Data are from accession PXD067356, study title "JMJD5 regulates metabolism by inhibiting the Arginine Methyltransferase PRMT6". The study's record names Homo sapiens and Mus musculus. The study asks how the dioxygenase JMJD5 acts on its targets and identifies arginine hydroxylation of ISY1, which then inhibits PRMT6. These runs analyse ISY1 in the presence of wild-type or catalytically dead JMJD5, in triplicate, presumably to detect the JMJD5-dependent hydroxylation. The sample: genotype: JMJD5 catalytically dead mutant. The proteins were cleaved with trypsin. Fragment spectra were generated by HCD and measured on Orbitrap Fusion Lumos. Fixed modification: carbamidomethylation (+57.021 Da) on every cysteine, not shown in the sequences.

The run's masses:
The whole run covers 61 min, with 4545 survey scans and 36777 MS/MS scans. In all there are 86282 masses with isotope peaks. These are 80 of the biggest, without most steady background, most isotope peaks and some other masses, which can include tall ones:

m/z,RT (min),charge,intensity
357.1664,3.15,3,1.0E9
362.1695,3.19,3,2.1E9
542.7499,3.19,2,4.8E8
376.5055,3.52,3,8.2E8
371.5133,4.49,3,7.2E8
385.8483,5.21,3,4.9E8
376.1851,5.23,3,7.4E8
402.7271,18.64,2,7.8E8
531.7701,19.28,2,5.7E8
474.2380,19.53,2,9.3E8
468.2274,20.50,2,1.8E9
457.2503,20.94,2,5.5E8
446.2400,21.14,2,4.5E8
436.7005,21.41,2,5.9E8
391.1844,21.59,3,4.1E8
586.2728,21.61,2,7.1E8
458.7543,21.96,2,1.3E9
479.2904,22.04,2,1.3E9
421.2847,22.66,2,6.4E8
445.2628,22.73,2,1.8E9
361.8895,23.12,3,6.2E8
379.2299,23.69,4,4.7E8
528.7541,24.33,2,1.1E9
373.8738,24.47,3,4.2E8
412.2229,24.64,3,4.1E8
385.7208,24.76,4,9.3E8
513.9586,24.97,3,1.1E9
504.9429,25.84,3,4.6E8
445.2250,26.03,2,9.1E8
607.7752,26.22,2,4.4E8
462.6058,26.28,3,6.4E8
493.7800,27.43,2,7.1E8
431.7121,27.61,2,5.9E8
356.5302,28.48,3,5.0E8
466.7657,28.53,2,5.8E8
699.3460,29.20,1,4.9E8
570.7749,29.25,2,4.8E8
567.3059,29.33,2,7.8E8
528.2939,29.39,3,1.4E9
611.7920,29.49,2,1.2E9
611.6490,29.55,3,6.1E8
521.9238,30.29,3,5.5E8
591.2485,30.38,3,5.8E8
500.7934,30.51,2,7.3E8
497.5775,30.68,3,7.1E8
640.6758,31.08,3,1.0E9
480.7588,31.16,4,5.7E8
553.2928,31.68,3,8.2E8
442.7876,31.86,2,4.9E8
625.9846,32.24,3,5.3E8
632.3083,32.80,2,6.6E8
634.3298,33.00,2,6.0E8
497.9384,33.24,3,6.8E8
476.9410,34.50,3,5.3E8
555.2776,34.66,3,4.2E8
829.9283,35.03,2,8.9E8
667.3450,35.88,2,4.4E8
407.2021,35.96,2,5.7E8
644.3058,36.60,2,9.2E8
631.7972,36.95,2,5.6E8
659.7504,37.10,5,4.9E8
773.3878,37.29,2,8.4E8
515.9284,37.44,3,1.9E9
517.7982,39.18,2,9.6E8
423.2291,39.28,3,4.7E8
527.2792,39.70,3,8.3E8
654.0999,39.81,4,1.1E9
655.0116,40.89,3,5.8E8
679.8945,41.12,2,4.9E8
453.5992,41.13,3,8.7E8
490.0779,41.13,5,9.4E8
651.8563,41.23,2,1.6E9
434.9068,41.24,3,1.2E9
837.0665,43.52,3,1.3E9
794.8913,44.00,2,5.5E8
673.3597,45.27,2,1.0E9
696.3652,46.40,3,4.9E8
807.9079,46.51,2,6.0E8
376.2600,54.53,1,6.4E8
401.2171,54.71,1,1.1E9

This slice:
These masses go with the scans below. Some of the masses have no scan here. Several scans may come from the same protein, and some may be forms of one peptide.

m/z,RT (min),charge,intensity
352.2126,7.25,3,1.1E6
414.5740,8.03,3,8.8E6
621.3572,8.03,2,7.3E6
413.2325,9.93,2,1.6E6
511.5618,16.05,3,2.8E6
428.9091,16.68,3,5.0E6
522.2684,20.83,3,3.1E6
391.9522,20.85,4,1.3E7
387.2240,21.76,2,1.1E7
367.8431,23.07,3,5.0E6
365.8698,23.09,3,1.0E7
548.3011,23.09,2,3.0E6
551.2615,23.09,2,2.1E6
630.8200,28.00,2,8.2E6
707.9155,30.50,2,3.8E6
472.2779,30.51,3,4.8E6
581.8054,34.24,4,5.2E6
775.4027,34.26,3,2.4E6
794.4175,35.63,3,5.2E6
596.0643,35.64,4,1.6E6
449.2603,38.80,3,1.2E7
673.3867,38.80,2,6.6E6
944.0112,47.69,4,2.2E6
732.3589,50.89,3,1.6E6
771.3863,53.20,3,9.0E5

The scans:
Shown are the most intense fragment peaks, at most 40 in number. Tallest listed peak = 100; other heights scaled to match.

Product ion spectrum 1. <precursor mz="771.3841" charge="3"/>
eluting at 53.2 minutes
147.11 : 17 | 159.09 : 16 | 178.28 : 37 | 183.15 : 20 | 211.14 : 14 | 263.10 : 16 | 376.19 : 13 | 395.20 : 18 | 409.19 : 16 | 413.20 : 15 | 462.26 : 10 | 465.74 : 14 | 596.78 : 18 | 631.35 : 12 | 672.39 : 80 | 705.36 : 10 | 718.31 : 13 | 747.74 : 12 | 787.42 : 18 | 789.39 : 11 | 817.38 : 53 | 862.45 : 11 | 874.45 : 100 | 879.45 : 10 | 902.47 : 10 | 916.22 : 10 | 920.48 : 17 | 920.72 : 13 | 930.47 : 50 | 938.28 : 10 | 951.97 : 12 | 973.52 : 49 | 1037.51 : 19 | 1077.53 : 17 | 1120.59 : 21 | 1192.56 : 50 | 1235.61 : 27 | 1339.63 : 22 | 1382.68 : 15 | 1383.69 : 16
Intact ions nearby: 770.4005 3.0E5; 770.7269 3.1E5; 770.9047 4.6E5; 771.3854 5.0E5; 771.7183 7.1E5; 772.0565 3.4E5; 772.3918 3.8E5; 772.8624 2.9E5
Candidate: LRQCCVLFDFVSDPLSDLK
Confidence: 0.99
Alternatives: none found
Fragment assignments:
y1	147.11
int. PL-CO	183.15
int. PL	211.14
int. FD	263.10
int. LFD	376.19
b6++	409.19
int. SDPL	413.20
y4	462.26
b7++	465.74
b9++	596.78
y6	672.39
b5	718.31
y7	787.42
a6	789.39
b6	817.38
y8	874.45
a7	902.47
b7	930.47
y9	973.52
b8	1077.53
y10	1120.59
b9	1192.56
y11	1235.61
b10	1339.63
y12	1382.68
y12 isotope	1383.69

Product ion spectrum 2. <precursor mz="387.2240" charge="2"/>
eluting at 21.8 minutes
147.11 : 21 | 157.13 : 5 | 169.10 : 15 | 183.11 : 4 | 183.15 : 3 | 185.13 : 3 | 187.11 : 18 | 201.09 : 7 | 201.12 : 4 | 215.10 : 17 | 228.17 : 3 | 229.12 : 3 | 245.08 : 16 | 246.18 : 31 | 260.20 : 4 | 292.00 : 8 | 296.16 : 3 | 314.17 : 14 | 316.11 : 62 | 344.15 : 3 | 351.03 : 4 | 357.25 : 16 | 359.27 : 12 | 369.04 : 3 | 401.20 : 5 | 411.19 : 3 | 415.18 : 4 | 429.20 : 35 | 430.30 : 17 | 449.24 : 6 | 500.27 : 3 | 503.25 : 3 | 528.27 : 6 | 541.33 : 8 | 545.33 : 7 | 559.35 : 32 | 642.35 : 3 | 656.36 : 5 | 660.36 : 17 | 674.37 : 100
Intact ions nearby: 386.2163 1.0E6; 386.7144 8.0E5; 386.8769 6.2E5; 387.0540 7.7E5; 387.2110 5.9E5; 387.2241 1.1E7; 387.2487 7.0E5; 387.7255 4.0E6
Candidate: VDEALVK
Confidence: 0.99
Alternatives: none found
Fragment assignments:
y1	147.11
int. AL-CO	157.13
int. AL	185.13
a2	187.11
int. EA	201.09
b2	215.10
y2-H2O	228.17
int. DE	245.08
y2	246.18
int. EAL-H2O	296.16
int. EAL	314.17
int. DEA	316.11
b3	344.15
y3	359.27
b4	415.18
int. DEAL	429.20
y4	430.30
a5	500.27
b5	528.27
y5-H2O	541.33
y5	559.35
y6-H2O	656.36
y6	674.37

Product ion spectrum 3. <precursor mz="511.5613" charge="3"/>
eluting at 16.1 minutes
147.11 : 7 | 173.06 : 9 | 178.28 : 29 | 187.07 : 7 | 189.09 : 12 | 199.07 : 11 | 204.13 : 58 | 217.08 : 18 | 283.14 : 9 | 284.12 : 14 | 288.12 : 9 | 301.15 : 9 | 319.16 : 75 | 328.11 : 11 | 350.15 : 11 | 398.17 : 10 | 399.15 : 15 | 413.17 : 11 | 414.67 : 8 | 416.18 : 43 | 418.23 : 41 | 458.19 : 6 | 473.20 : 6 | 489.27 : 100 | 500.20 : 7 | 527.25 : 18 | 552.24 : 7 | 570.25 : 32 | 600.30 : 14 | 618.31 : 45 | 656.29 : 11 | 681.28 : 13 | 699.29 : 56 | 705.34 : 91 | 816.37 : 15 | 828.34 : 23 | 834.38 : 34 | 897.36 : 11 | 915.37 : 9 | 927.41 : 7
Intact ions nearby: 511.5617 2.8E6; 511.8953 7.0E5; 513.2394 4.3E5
Candidate: GDKDPGEESEAVDGK
Confidence: 0.99
Alternatives: none found
Fragment assignments:
y1	147.11
b2	173.06
int. GE	187.07
int. ES-CO	189.09
int. ES-H2O	199.07
y2	204.13
int. ES	217.08
b3-H2O	283.14
b3-NH3	284.12
int. SEA	288.12
b3	301.15
y3	319.16
b7++	350.15
b4-H2O	398.17
b4-NH3	399.15
int. PGEE	413.17
b8++	414.67
b4	416.18
y4	418.23
b9++	458.19
y5	489.27
int. PGEES	500.20
b6-H2O	552.24
b6	570.25
y6-H2O	600.30
y6	618.31
b7-H2O	681.28
b7	699.29
y7	705.34
y8-H2O	816.37
b8	828.34
y8	834.38
b9-H2O	897.36
b9	915.37

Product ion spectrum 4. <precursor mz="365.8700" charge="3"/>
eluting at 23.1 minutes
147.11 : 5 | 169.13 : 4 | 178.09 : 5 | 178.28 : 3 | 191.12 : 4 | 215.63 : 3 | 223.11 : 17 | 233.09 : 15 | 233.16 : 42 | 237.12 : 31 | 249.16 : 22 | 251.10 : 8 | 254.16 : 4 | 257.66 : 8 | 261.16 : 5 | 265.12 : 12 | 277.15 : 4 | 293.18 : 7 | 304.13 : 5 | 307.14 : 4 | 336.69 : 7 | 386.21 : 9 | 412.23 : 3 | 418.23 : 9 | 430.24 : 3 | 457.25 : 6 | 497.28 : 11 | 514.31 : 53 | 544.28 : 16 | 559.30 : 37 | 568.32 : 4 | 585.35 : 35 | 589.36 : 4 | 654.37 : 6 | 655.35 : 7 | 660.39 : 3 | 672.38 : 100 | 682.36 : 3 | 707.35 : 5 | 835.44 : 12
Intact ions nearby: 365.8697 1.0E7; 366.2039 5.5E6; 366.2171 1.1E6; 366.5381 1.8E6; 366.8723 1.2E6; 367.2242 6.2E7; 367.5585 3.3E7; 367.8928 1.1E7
Candidate: FLYSAPRNK
Confidence: 0.99
Alternatives: none found
Fragment assignments:
y1	147.11
int. YS-CO	223.11
int. YS-H2O	233.09
a2	233.16
int. LY-CO	249.16
int. YS	251.10
int. PR	254.16
y4++	257.66
b2	261.16
int. LY	277.15
y5++	293.18
y6++	336.69
int. SAPR	412.23
b7++	418.23
y4-NH3	497.28
y4	514.31
y5-NH3	568.32
y5	585.35
y6-H2O	654.37
y6-NH3	655.35
y6	672.38
b7	835.44

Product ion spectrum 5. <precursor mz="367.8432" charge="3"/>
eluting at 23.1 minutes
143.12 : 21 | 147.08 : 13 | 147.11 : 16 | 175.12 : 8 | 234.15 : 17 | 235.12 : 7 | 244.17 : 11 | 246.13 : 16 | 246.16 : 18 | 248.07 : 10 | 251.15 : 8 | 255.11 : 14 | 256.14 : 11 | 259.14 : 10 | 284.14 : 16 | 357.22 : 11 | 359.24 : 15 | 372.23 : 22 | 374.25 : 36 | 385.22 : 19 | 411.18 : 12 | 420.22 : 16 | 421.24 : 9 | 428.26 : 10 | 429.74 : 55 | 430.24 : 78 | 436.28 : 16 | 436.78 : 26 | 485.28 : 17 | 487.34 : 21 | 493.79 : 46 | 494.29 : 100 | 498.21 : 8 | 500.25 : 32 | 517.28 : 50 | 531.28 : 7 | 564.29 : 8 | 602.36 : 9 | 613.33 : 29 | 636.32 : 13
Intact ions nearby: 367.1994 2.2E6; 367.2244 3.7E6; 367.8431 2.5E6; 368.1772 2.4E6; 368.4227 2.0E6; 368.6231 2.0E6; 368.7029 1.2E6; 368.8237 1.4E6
Candidate: SSCLHPWSK
Confidence: 0.99
Alternatives: none found
Fragment assignments:
a2	147.08
y1	147.11
y2	234.15
y4++	259.14
y3	420.22
y4-NH3	500.25
y4	517.28
y5-H2O	636.32
Probably mixed in: LDRLDLARK/3 at m/z 367.22, with y3 374.25, b3 385.22, y4 487.34, y5 602.36, b5 613.33

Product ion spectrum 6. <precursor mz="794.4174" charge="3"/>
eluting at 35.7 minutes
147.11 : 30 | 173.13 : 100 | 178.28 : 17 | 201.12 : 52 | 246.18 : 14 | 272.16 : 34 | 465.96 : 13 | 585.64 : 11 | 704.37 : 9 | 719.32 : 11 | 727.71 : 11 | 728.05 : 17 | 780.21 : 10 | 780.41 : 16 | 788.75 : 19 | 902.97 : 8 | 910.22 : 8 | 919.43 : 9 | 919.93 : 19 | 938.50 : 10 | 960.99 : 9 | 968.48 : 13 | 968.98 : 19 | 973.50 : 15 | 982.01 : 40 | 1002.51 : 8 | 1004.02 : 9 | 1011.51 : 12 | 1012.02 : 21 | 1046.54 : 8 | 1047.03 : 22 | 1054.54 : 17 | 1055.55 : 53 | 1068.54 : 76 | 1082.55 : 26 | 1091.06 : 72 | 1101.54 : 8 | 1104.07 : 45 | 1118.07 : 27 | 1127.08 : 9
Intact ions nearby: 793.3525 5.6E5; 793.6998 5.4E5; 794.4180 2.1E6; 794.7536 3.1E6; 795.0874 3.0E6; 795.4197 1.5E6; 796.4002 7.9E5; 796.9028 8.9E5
Candidate: SLAFSAFTQCRRPLPTSTNVK
Confidence: 0.90
Alternatives: none found
Fragment assignments:
y1	147.11
a2	173.13
b2	201.12
y2	246.18
b3	272.16
y19+++	727.71
y19+++ isotope	728.05
parent-NH3+++	788.75
y15++	902.97
y16++	938.50
b17++	960.99
y17-NH3++	973.50
y17++	982.01
b18-H2O++	1002.51
b18++	1011.51
b18++ isotope	1012.02
y18-H2O++	1046.54
y18-NH3++	1047.03
y18++	1055.55
b19++	1068.54
y19-NH3++	1082.55
y19++	1091.06
b20++	1118.07

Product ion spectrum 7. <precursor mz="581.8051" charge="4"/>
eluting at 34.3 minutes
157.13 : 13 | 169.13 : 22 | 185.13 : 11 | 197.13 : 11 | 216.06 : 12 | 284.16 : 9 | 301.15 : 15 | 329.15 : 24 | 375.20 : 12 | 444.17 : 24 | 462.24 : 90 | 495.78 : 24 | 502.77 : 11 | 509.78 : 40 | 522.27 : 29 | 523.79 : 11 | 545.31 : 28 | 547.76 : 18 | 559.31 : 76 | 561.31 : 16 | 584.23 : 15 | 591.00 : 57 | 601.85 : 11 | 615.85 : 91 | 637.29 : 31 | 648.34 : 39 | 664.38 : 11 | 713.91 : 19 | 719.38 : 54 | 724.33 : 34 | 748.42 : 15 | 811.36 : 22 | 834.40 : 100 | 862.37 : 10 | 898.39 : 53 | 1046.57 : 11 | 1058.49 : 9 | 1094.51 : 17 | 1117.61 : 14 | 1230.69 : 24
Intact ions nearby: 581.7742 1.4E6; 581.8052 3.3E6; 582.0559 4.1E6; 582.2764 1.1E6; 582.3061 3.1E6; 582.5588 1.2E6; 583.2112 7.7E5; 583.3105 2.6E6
Candidate: IASNPLERHVIPVSSSDFNNK
Confidence: 0.99
Alternatives: none found
Fragment assignments:
a2	157.13
int. PV-CO	169.13
b2	185.13
int. PV	197.13
int. PVS	284.16
y3	375.20
b9++	509.78
y4	522.27
y10++	547.76
b10++	559.31
b11++	615.85
y5	637.29
b12++	664.38
b13++	713.91
y6	724.33
b14-H2O++	748.42
y7	811.36
y8	898.39
y10	1094.51
b10	1117.61
b11	1230.69

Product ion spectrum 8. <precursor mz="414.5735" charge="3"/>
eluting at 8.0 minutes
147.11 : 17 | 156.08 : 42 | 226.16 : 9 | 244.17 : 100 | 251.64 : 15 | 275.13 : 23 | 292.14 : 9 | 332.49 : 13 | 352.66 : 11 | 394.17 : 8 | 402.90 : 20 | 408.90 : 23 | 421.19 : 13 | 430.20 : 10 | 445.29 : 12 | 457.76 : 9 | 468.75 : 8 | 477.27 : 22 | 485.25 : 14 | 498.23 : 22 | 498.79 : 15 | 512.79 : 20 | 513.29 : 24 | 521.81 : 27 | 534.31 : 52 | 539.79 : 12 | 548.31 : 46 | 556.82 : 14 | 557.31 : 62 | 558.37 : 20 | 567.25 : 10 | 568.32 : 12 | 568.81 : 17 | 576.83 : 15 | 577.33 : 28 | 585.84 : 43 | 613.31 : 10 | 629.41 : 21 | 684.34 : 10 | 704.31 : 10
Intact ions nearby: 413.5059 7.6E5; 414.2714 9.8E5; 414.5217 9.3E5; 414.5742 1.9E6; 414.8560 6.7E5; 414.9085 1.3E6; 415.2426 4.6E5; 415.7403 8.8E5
Candidate: AQREQAIRAAK
Confidence: 0.99
Alternatives: none found
Fragment assignments:
y1	147.11
parent-NH3+++	408.90
y4	445.29
b8-NH3++	468.75
b8++	477.27
b4	485.25
b9++	512.79
y9-NH3++	513.29
y9++	521.81
b10-NH3++	539.79
b10++	548.31
y5	558.37
y10-H2O++	576.83
y10-NH3++	577.33
y10++	585.84
b5	613.31
y6	629.41
b6	684.34

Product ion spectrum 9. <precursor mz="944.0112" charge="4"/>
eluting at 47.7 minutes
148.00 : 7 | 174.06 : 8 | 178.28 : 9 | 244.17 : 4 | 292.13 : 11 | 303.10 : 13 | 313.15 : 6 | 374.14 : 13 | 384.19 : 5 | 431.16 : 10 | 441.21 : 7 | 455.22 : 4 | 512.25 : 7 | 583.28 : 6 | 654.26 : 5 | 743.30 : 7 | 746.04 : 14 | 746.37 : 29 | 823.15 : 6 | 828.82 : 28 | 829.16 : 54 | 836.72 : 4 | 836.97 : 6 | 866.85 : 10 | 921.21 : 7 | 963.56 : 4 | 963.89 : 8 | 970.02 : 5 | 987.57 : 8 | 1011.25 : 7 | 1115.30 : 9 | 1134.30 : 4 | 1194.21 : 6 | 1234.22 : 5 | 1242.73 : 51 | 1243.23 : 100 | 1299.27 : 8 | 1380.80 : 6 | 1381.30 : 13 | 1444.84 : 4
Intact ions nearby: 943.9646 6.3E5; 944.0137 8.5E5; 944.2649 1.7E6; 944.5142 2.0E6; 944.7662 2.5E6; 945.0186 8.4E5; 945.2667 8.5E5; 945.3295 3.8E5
Candidate: [Acetyl]-MEAGPSGAAAGAYLPPLQQVFQAPRRPGIGTVGKPIK
Confidence: 0.90
Alternatives: none found
Fragment assignments:
b1	174.06
int. GAY	292.13
b2	303.10
int. AGPS	313.15
b3	374.14
int. PSGAA	384.19
b4	431.16
int. PSGAAA	455.22
b7-H2O	654.26
b8	743.30
y23+++	828.82
y23+++ isotope	829.16
y27+++	963.56
y27+++ isotope	963.89
y22++	1194.21
y23-NH3++	1234.22
y23++	1242.73
y23++ isotope	1243.23
y24++	1299.27
y25++	1380.80
y25++ isotope	1381.30
y27++	1444.84

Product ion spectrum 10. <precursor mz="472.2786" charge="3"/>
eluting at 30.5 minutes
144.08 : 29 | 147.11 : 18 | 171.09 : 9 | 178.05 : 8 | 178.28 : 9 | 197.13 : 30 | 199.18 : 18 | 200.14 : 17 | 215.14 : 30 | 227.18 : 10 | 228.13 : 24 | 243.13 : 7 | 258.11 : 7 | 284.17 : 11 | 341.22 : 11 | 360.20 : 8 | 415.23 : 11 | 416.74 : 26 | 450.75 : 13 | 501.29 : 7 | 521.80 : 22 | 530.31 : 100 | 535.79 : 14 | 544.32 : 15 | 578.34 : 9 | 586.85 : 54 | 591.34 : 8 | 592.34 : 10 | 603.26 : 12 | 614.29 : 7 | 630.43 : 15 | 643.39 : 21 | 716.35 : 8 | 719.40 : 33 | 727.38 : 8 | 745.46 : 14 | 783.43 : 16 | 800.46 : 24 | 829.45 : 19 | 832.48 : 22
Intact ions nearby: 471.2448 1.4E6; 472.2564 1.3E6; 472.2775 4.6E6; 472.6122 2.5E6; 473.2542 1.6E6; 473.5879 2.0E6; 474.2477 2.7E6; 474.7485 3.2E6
Candidate: ELINLIQCRKK
Confidence: 0.99
Alternatives: none found
Fragment assignments:
y1	147.11
int. LI-CO	199.18
int. IN-CO	200.14
a2	215.14
int. LI	227.18
int. IN	228.13
b2	243.13
int. LIN	341.22
y5++	360.20
y6++	416.74
y8-NH3++	521.80
y8++	530.31
y9-NH3++	578.34
y9++	586.85
y4	591.34
y10++	643.39
y5	719.40
y6	832.48

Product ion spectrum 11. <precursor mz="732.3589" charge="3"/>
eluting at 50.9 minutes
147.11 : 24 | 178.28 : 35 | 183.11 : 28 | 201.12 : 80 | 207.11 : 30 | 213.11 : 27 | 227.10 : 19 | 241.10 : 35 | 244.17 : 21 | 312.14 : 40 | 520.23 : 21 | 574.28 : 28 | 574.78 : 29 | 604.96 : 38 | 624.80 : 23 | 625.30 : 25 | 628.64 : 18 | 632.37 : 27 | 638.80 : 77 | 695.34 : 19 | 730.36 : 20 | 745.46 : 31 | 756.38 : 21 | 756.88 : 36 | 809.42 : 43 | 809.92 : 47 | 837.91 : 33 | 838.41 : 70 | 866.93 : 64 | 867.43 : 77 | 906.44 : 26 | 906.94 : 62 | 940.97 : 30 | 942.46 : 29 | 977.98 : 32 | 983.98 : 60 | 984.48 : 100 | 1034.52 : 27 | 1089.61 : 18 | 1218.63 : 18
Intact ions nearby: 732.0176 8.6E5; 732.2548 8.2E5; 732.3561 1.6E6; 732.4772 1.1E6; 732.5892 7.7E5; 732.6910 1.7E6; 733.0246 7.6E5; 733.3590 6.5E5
Candidate: EVSFDGNDLENMVLSLREK
Confidence: 0.90
Alternatives: none found
Fragment assignments:
y1	147.11
a2	201.12
y5	632.37
y6	745.46
y14++	809.42
y14++ isotope	809.92
y15++	866.93
y15++ isotope	867.43
y17++	983.98
y17++ isotope	984.48
y9	1089.61

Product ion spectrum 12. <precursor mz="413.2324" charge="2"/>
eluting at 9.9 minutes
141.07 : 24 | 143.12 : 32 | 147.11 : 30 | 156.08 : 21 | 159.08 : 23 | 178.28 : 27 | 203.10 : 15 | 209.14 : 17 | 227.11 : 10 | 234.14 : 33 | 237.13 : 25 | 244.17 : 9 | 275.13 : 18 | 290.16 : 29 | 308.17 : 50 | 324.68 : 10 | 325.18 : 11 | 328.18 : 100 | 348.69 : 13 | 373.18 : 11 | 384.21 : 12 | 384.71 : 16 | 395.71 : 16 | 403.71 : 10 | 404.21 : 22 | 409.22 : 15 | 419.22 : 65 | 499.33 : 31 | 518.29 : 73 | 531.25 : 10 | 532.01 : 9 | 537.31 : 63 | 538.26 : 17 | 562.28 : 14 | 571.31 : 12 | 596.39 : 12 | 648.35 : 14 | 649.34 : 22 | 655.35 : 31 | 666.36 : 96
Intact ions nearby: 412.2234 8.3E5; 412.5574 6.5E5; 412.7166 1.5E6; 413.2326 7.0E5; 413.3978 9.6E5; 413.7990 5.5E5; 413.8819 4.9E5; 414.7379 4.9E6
Candidate: GLHVGQSK
Confidence: 0.99
Alternatives: none found
Fragment assignments:
a2	143.12
y1	147.11
int. HV-CO	209.14
y2	234.14
int. HV	237.13
b3-H2O	290.16
b3	308.17
y6++	328.18
y4	419.22
y5	518.29
y6	655.35

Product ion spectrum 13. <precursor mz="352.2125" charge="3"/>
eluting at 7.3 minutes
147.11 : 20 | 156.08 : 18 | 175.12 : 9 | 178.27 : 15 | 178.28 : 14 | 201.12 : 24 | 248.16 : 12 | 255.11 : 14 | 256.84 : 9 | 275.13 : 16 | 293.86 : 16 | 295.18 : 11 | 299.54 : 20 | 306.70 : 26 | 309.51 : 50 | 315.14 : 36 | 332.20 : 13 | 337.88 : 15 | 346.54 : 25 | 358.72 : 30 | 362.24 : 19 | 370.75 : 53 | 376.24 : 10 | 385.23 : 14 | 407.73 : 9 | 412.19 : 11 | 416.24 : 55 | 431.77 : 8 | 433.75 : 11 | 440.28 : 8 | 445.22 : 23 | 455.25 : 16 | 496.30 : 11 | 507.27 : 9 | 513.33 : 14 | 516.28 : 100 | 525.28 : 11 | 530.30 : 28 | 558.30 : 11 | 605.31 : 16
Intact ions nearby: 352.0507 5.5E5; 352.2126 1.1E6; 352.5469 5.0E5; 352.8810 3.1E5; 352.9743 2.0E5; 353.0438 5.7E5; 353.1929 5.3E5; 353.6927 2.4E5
Candidate: [Carbamyl]-DRPLARRK
Confidence: 0.80
Alternatives: none found
Fragment assignments:
y1	147.11
y7+++	299.54
b2	315.14
parent-NH3+++	346.54
y6-NH3++	362.24
y6++	370.75
b3	412.19
y7-NH3++	440.28
y4-NH3	513.33
b4	525.28

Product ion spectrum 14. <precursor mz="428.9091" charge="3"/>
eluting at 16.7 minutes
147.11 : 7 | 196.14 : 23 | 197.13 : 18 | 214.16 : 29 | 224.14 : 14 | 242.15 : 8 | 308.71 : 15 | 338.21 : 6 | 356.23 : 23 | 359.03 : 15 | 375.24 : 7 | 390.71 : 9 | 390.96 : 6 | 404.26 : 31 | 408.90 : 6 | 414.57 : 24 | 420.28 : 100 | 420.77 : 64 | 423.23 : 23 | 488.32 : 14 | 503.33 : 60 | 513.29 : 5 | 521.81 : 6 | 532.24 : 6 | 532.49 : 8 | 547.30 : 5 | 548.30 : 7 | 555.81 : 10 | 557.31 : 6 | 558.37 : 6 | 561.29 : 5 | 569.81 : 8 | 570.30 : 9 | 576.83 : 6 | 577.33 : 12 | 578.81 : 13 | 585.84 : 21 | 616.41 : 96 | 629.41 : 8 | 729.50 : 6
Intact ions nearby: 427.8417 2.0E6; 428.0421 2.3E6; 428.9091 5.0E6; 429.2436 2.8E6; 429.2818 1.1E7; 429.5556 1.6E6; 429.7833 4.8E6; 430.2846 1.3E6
Candidate: [Carbamyl]-AQREQAIRAAK
Confidence: 0.30
Alternatives: none found
Fragment assignments:
y1	147.11
parent-NH3+++	423.23
y9-NH3++	513.29
y9++	521.81
y5	558.37
b10-NH3++	561.29
b10++	569.81
b10++ isotope	570.30
y10-H2O++	576.83
y10-NH3++	577.33
y10++	585.84
y6	629.41

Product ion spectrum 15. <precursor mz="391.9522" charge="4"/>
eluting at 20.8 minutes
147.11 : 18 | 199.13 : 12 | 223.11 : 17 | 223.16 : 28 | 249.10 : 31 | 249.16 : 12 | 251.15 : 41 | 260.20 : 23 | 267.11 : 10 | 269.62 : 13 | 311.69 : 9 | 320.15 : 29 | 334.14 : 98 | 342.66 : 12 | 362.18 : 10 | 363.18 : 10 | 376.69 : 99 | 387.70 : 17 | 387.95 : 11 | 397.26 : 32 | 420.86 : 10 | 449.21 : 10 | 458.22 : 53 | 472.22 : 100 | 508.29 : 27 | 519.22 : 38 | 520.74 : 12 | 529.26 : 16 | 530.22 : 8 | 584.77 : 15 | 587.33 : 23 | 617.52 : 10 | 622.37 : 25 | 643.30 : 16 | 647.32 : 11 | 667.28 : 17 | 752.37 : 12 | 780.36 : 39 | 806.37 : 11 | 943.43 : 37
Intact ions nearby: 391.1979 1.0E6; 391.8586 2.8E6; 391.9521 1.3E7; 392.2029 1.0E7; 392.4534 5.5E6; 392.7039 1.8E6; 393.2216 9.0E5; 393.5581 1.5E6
Candidate: HEDREIYPQHLK
Confidence: 0.99
Alternatives: none found
Fragment assignments:
y1	147.11
y3++	199.13
int. HL-CO	223.16
b2-H2O	249.10
int. HL	251.15
y2	260.20
b2	267.11
b4++	269.62
y5++	311.69
b5++	334.14
int. PQH	363.18
parent-NH3++++	387.70
parent-NH3++++ isotope	387.95
y3	397.26
b7++	472.22
y4-NH3	508.29
b8++	520.74
int. EDRE	530.22
b9++	584.77
y5	622.37
b5	667.28
a6	752.37
b6	780.36
b7	943.43

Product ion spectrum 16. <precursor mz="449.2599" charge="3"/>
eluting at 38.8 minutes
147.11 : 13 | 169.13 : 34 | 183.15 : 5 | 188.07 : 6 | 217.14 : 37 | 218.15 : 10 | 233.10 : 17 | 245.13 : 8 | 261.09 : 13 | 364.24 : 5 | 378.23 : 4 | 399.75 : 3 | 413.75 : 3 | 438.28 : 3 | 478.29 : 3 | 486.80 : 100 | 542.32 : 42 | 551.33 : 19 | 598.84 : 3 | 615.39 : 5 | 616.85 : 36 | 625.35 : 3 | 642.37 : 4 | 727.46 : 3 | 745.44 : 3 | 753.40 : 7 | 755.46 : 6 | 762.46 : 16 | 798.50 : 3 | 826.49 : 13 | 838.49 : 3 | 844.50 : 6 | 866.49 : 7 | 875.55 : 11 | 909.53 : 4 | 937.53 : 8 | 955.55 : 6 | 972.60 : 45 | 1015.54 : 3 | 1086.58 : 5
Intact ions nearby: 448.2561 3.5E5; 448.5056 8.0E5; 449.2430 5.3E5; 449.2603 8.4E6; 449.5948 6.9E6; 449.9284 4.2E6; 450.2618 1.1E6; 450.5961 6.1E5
Candidate: IMEPLFRQLAK
Confidence: 0.99
Alternatives: none found
Fragment assignments:
y1	147.11
a2	217.14
y2	218.15
int. ME-CO	233.10
b2	245.13
int. ME	261.09
y7++	438.28
y8-NH3++	478.29
y8++	486.80
y9-H2O++	542.32
y9++	551.33
y5	615.39
y10++	616.85
int. PLFRQ	642.37
y6-NH3	745.44
int. PLFRQL	755.46
y6	762.46
y7	875.55
y8	972.60
b8	1015.54

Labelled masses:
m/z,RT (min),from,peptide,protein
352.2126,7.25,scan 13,[Carbamyl]-DRPLARRK (uncertain),"PPP2R5C, if the peptide is right"
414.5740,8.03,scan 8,AQREQAIRAAK,RPL24
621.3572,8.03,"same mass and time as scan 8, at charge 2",AQREQAIRAAK,RPL24
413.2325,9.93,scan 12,GLHVGQSK,TASOR
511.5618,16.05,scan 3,GDKDPGEESEAVDGK,HECTD4
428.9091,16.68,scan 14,[Carbamyl]-AQREQAIRAAK (only a guess),"RPL24, if the peptide is right"
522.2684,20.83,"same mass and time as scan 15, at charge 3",HEDREIYPQHLK,MED13
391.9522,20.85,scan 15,HEDREIYPQHLK,MED13
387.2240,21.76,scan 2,VDEALVK,MED13 (or a close relative)
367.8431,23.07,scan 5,SSCLHPWSK,MED13
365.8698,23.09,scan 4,FLYSAPRNK,TASOR
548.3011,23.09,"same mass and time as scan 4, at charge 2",FLYSAPRNK,TASOR
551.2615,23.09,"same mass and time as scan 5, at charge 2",SSCLHPWSK,MED13
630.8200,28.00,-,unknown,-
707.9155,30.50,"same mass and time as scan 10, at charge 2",ELINLIQCRKK,TASOR
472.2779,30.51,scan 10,ELINLIQCRKK,TASOR
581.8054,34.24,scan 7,IASNPLERHVIPVSSSDFNNK,TASOR
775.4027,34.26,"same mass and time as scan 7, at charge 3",IASNPLERHVIPVSSSDFNNK,TASOR
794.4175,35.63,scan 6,SLAFSAFTQCRRPLPTSTNVK,MED13
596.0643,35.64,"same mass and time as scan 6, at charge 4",SLAFSAFTQCRRPLPTSTNVK,MED13
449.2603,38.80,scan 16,IMEPLFRQLAK,PPP2R5C
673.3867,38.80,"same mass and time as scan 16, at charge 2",IMEPLFRQLAK,PPP2R5C
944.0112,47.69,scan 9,[Acetyl]-MEAGPSGAAAGAYLPPLQQVFQAPRRPGIGTVGKPIK,AGO1
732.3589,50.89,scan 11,EVSFDGNDLENMVLSLREK,HECTD4
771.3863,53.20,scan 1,LRQCCVLFDFVSDPLSDLK,PPP2R5C (or a close relative)

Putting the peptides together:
- Scans 1 and 16: 2 peptides of Serine/threonine-protein phosphatase 2A 56 kDa regulatory subunit gamma isoform (PPP2R5C, Q13362). These scans cover residues 46-64 and 323-333 of its 524 residues. 1 of the peptides could also come from a close relative. Scan 13 may belong here too.
- Scans 2, 5, 6 and 15: 4 peptides of Mediator of RNA polymerase II transcription subunit 13 (MED13, Q9UHV7). These scans cover residues 1251-1266 and 1701-1733 of its 2174 residues. 1 of the peptides could also come from a close relative.
- Scans 3 and 11: 2 peptides of Probable E3 ubiquitin-protein ligase HECTD4 (HECTD4, Q9Y4D8). These scans cover residues 1008-1026 and 1514-1528 of its 3996 residues.
- Scans 4, 7, 10 and 12: 4 peptides of Protein TASOR (TASOR, Q9UK61). These scans cover residues 198-205, 587-595, 683-693 and 1111-1131 of its 1670 residues.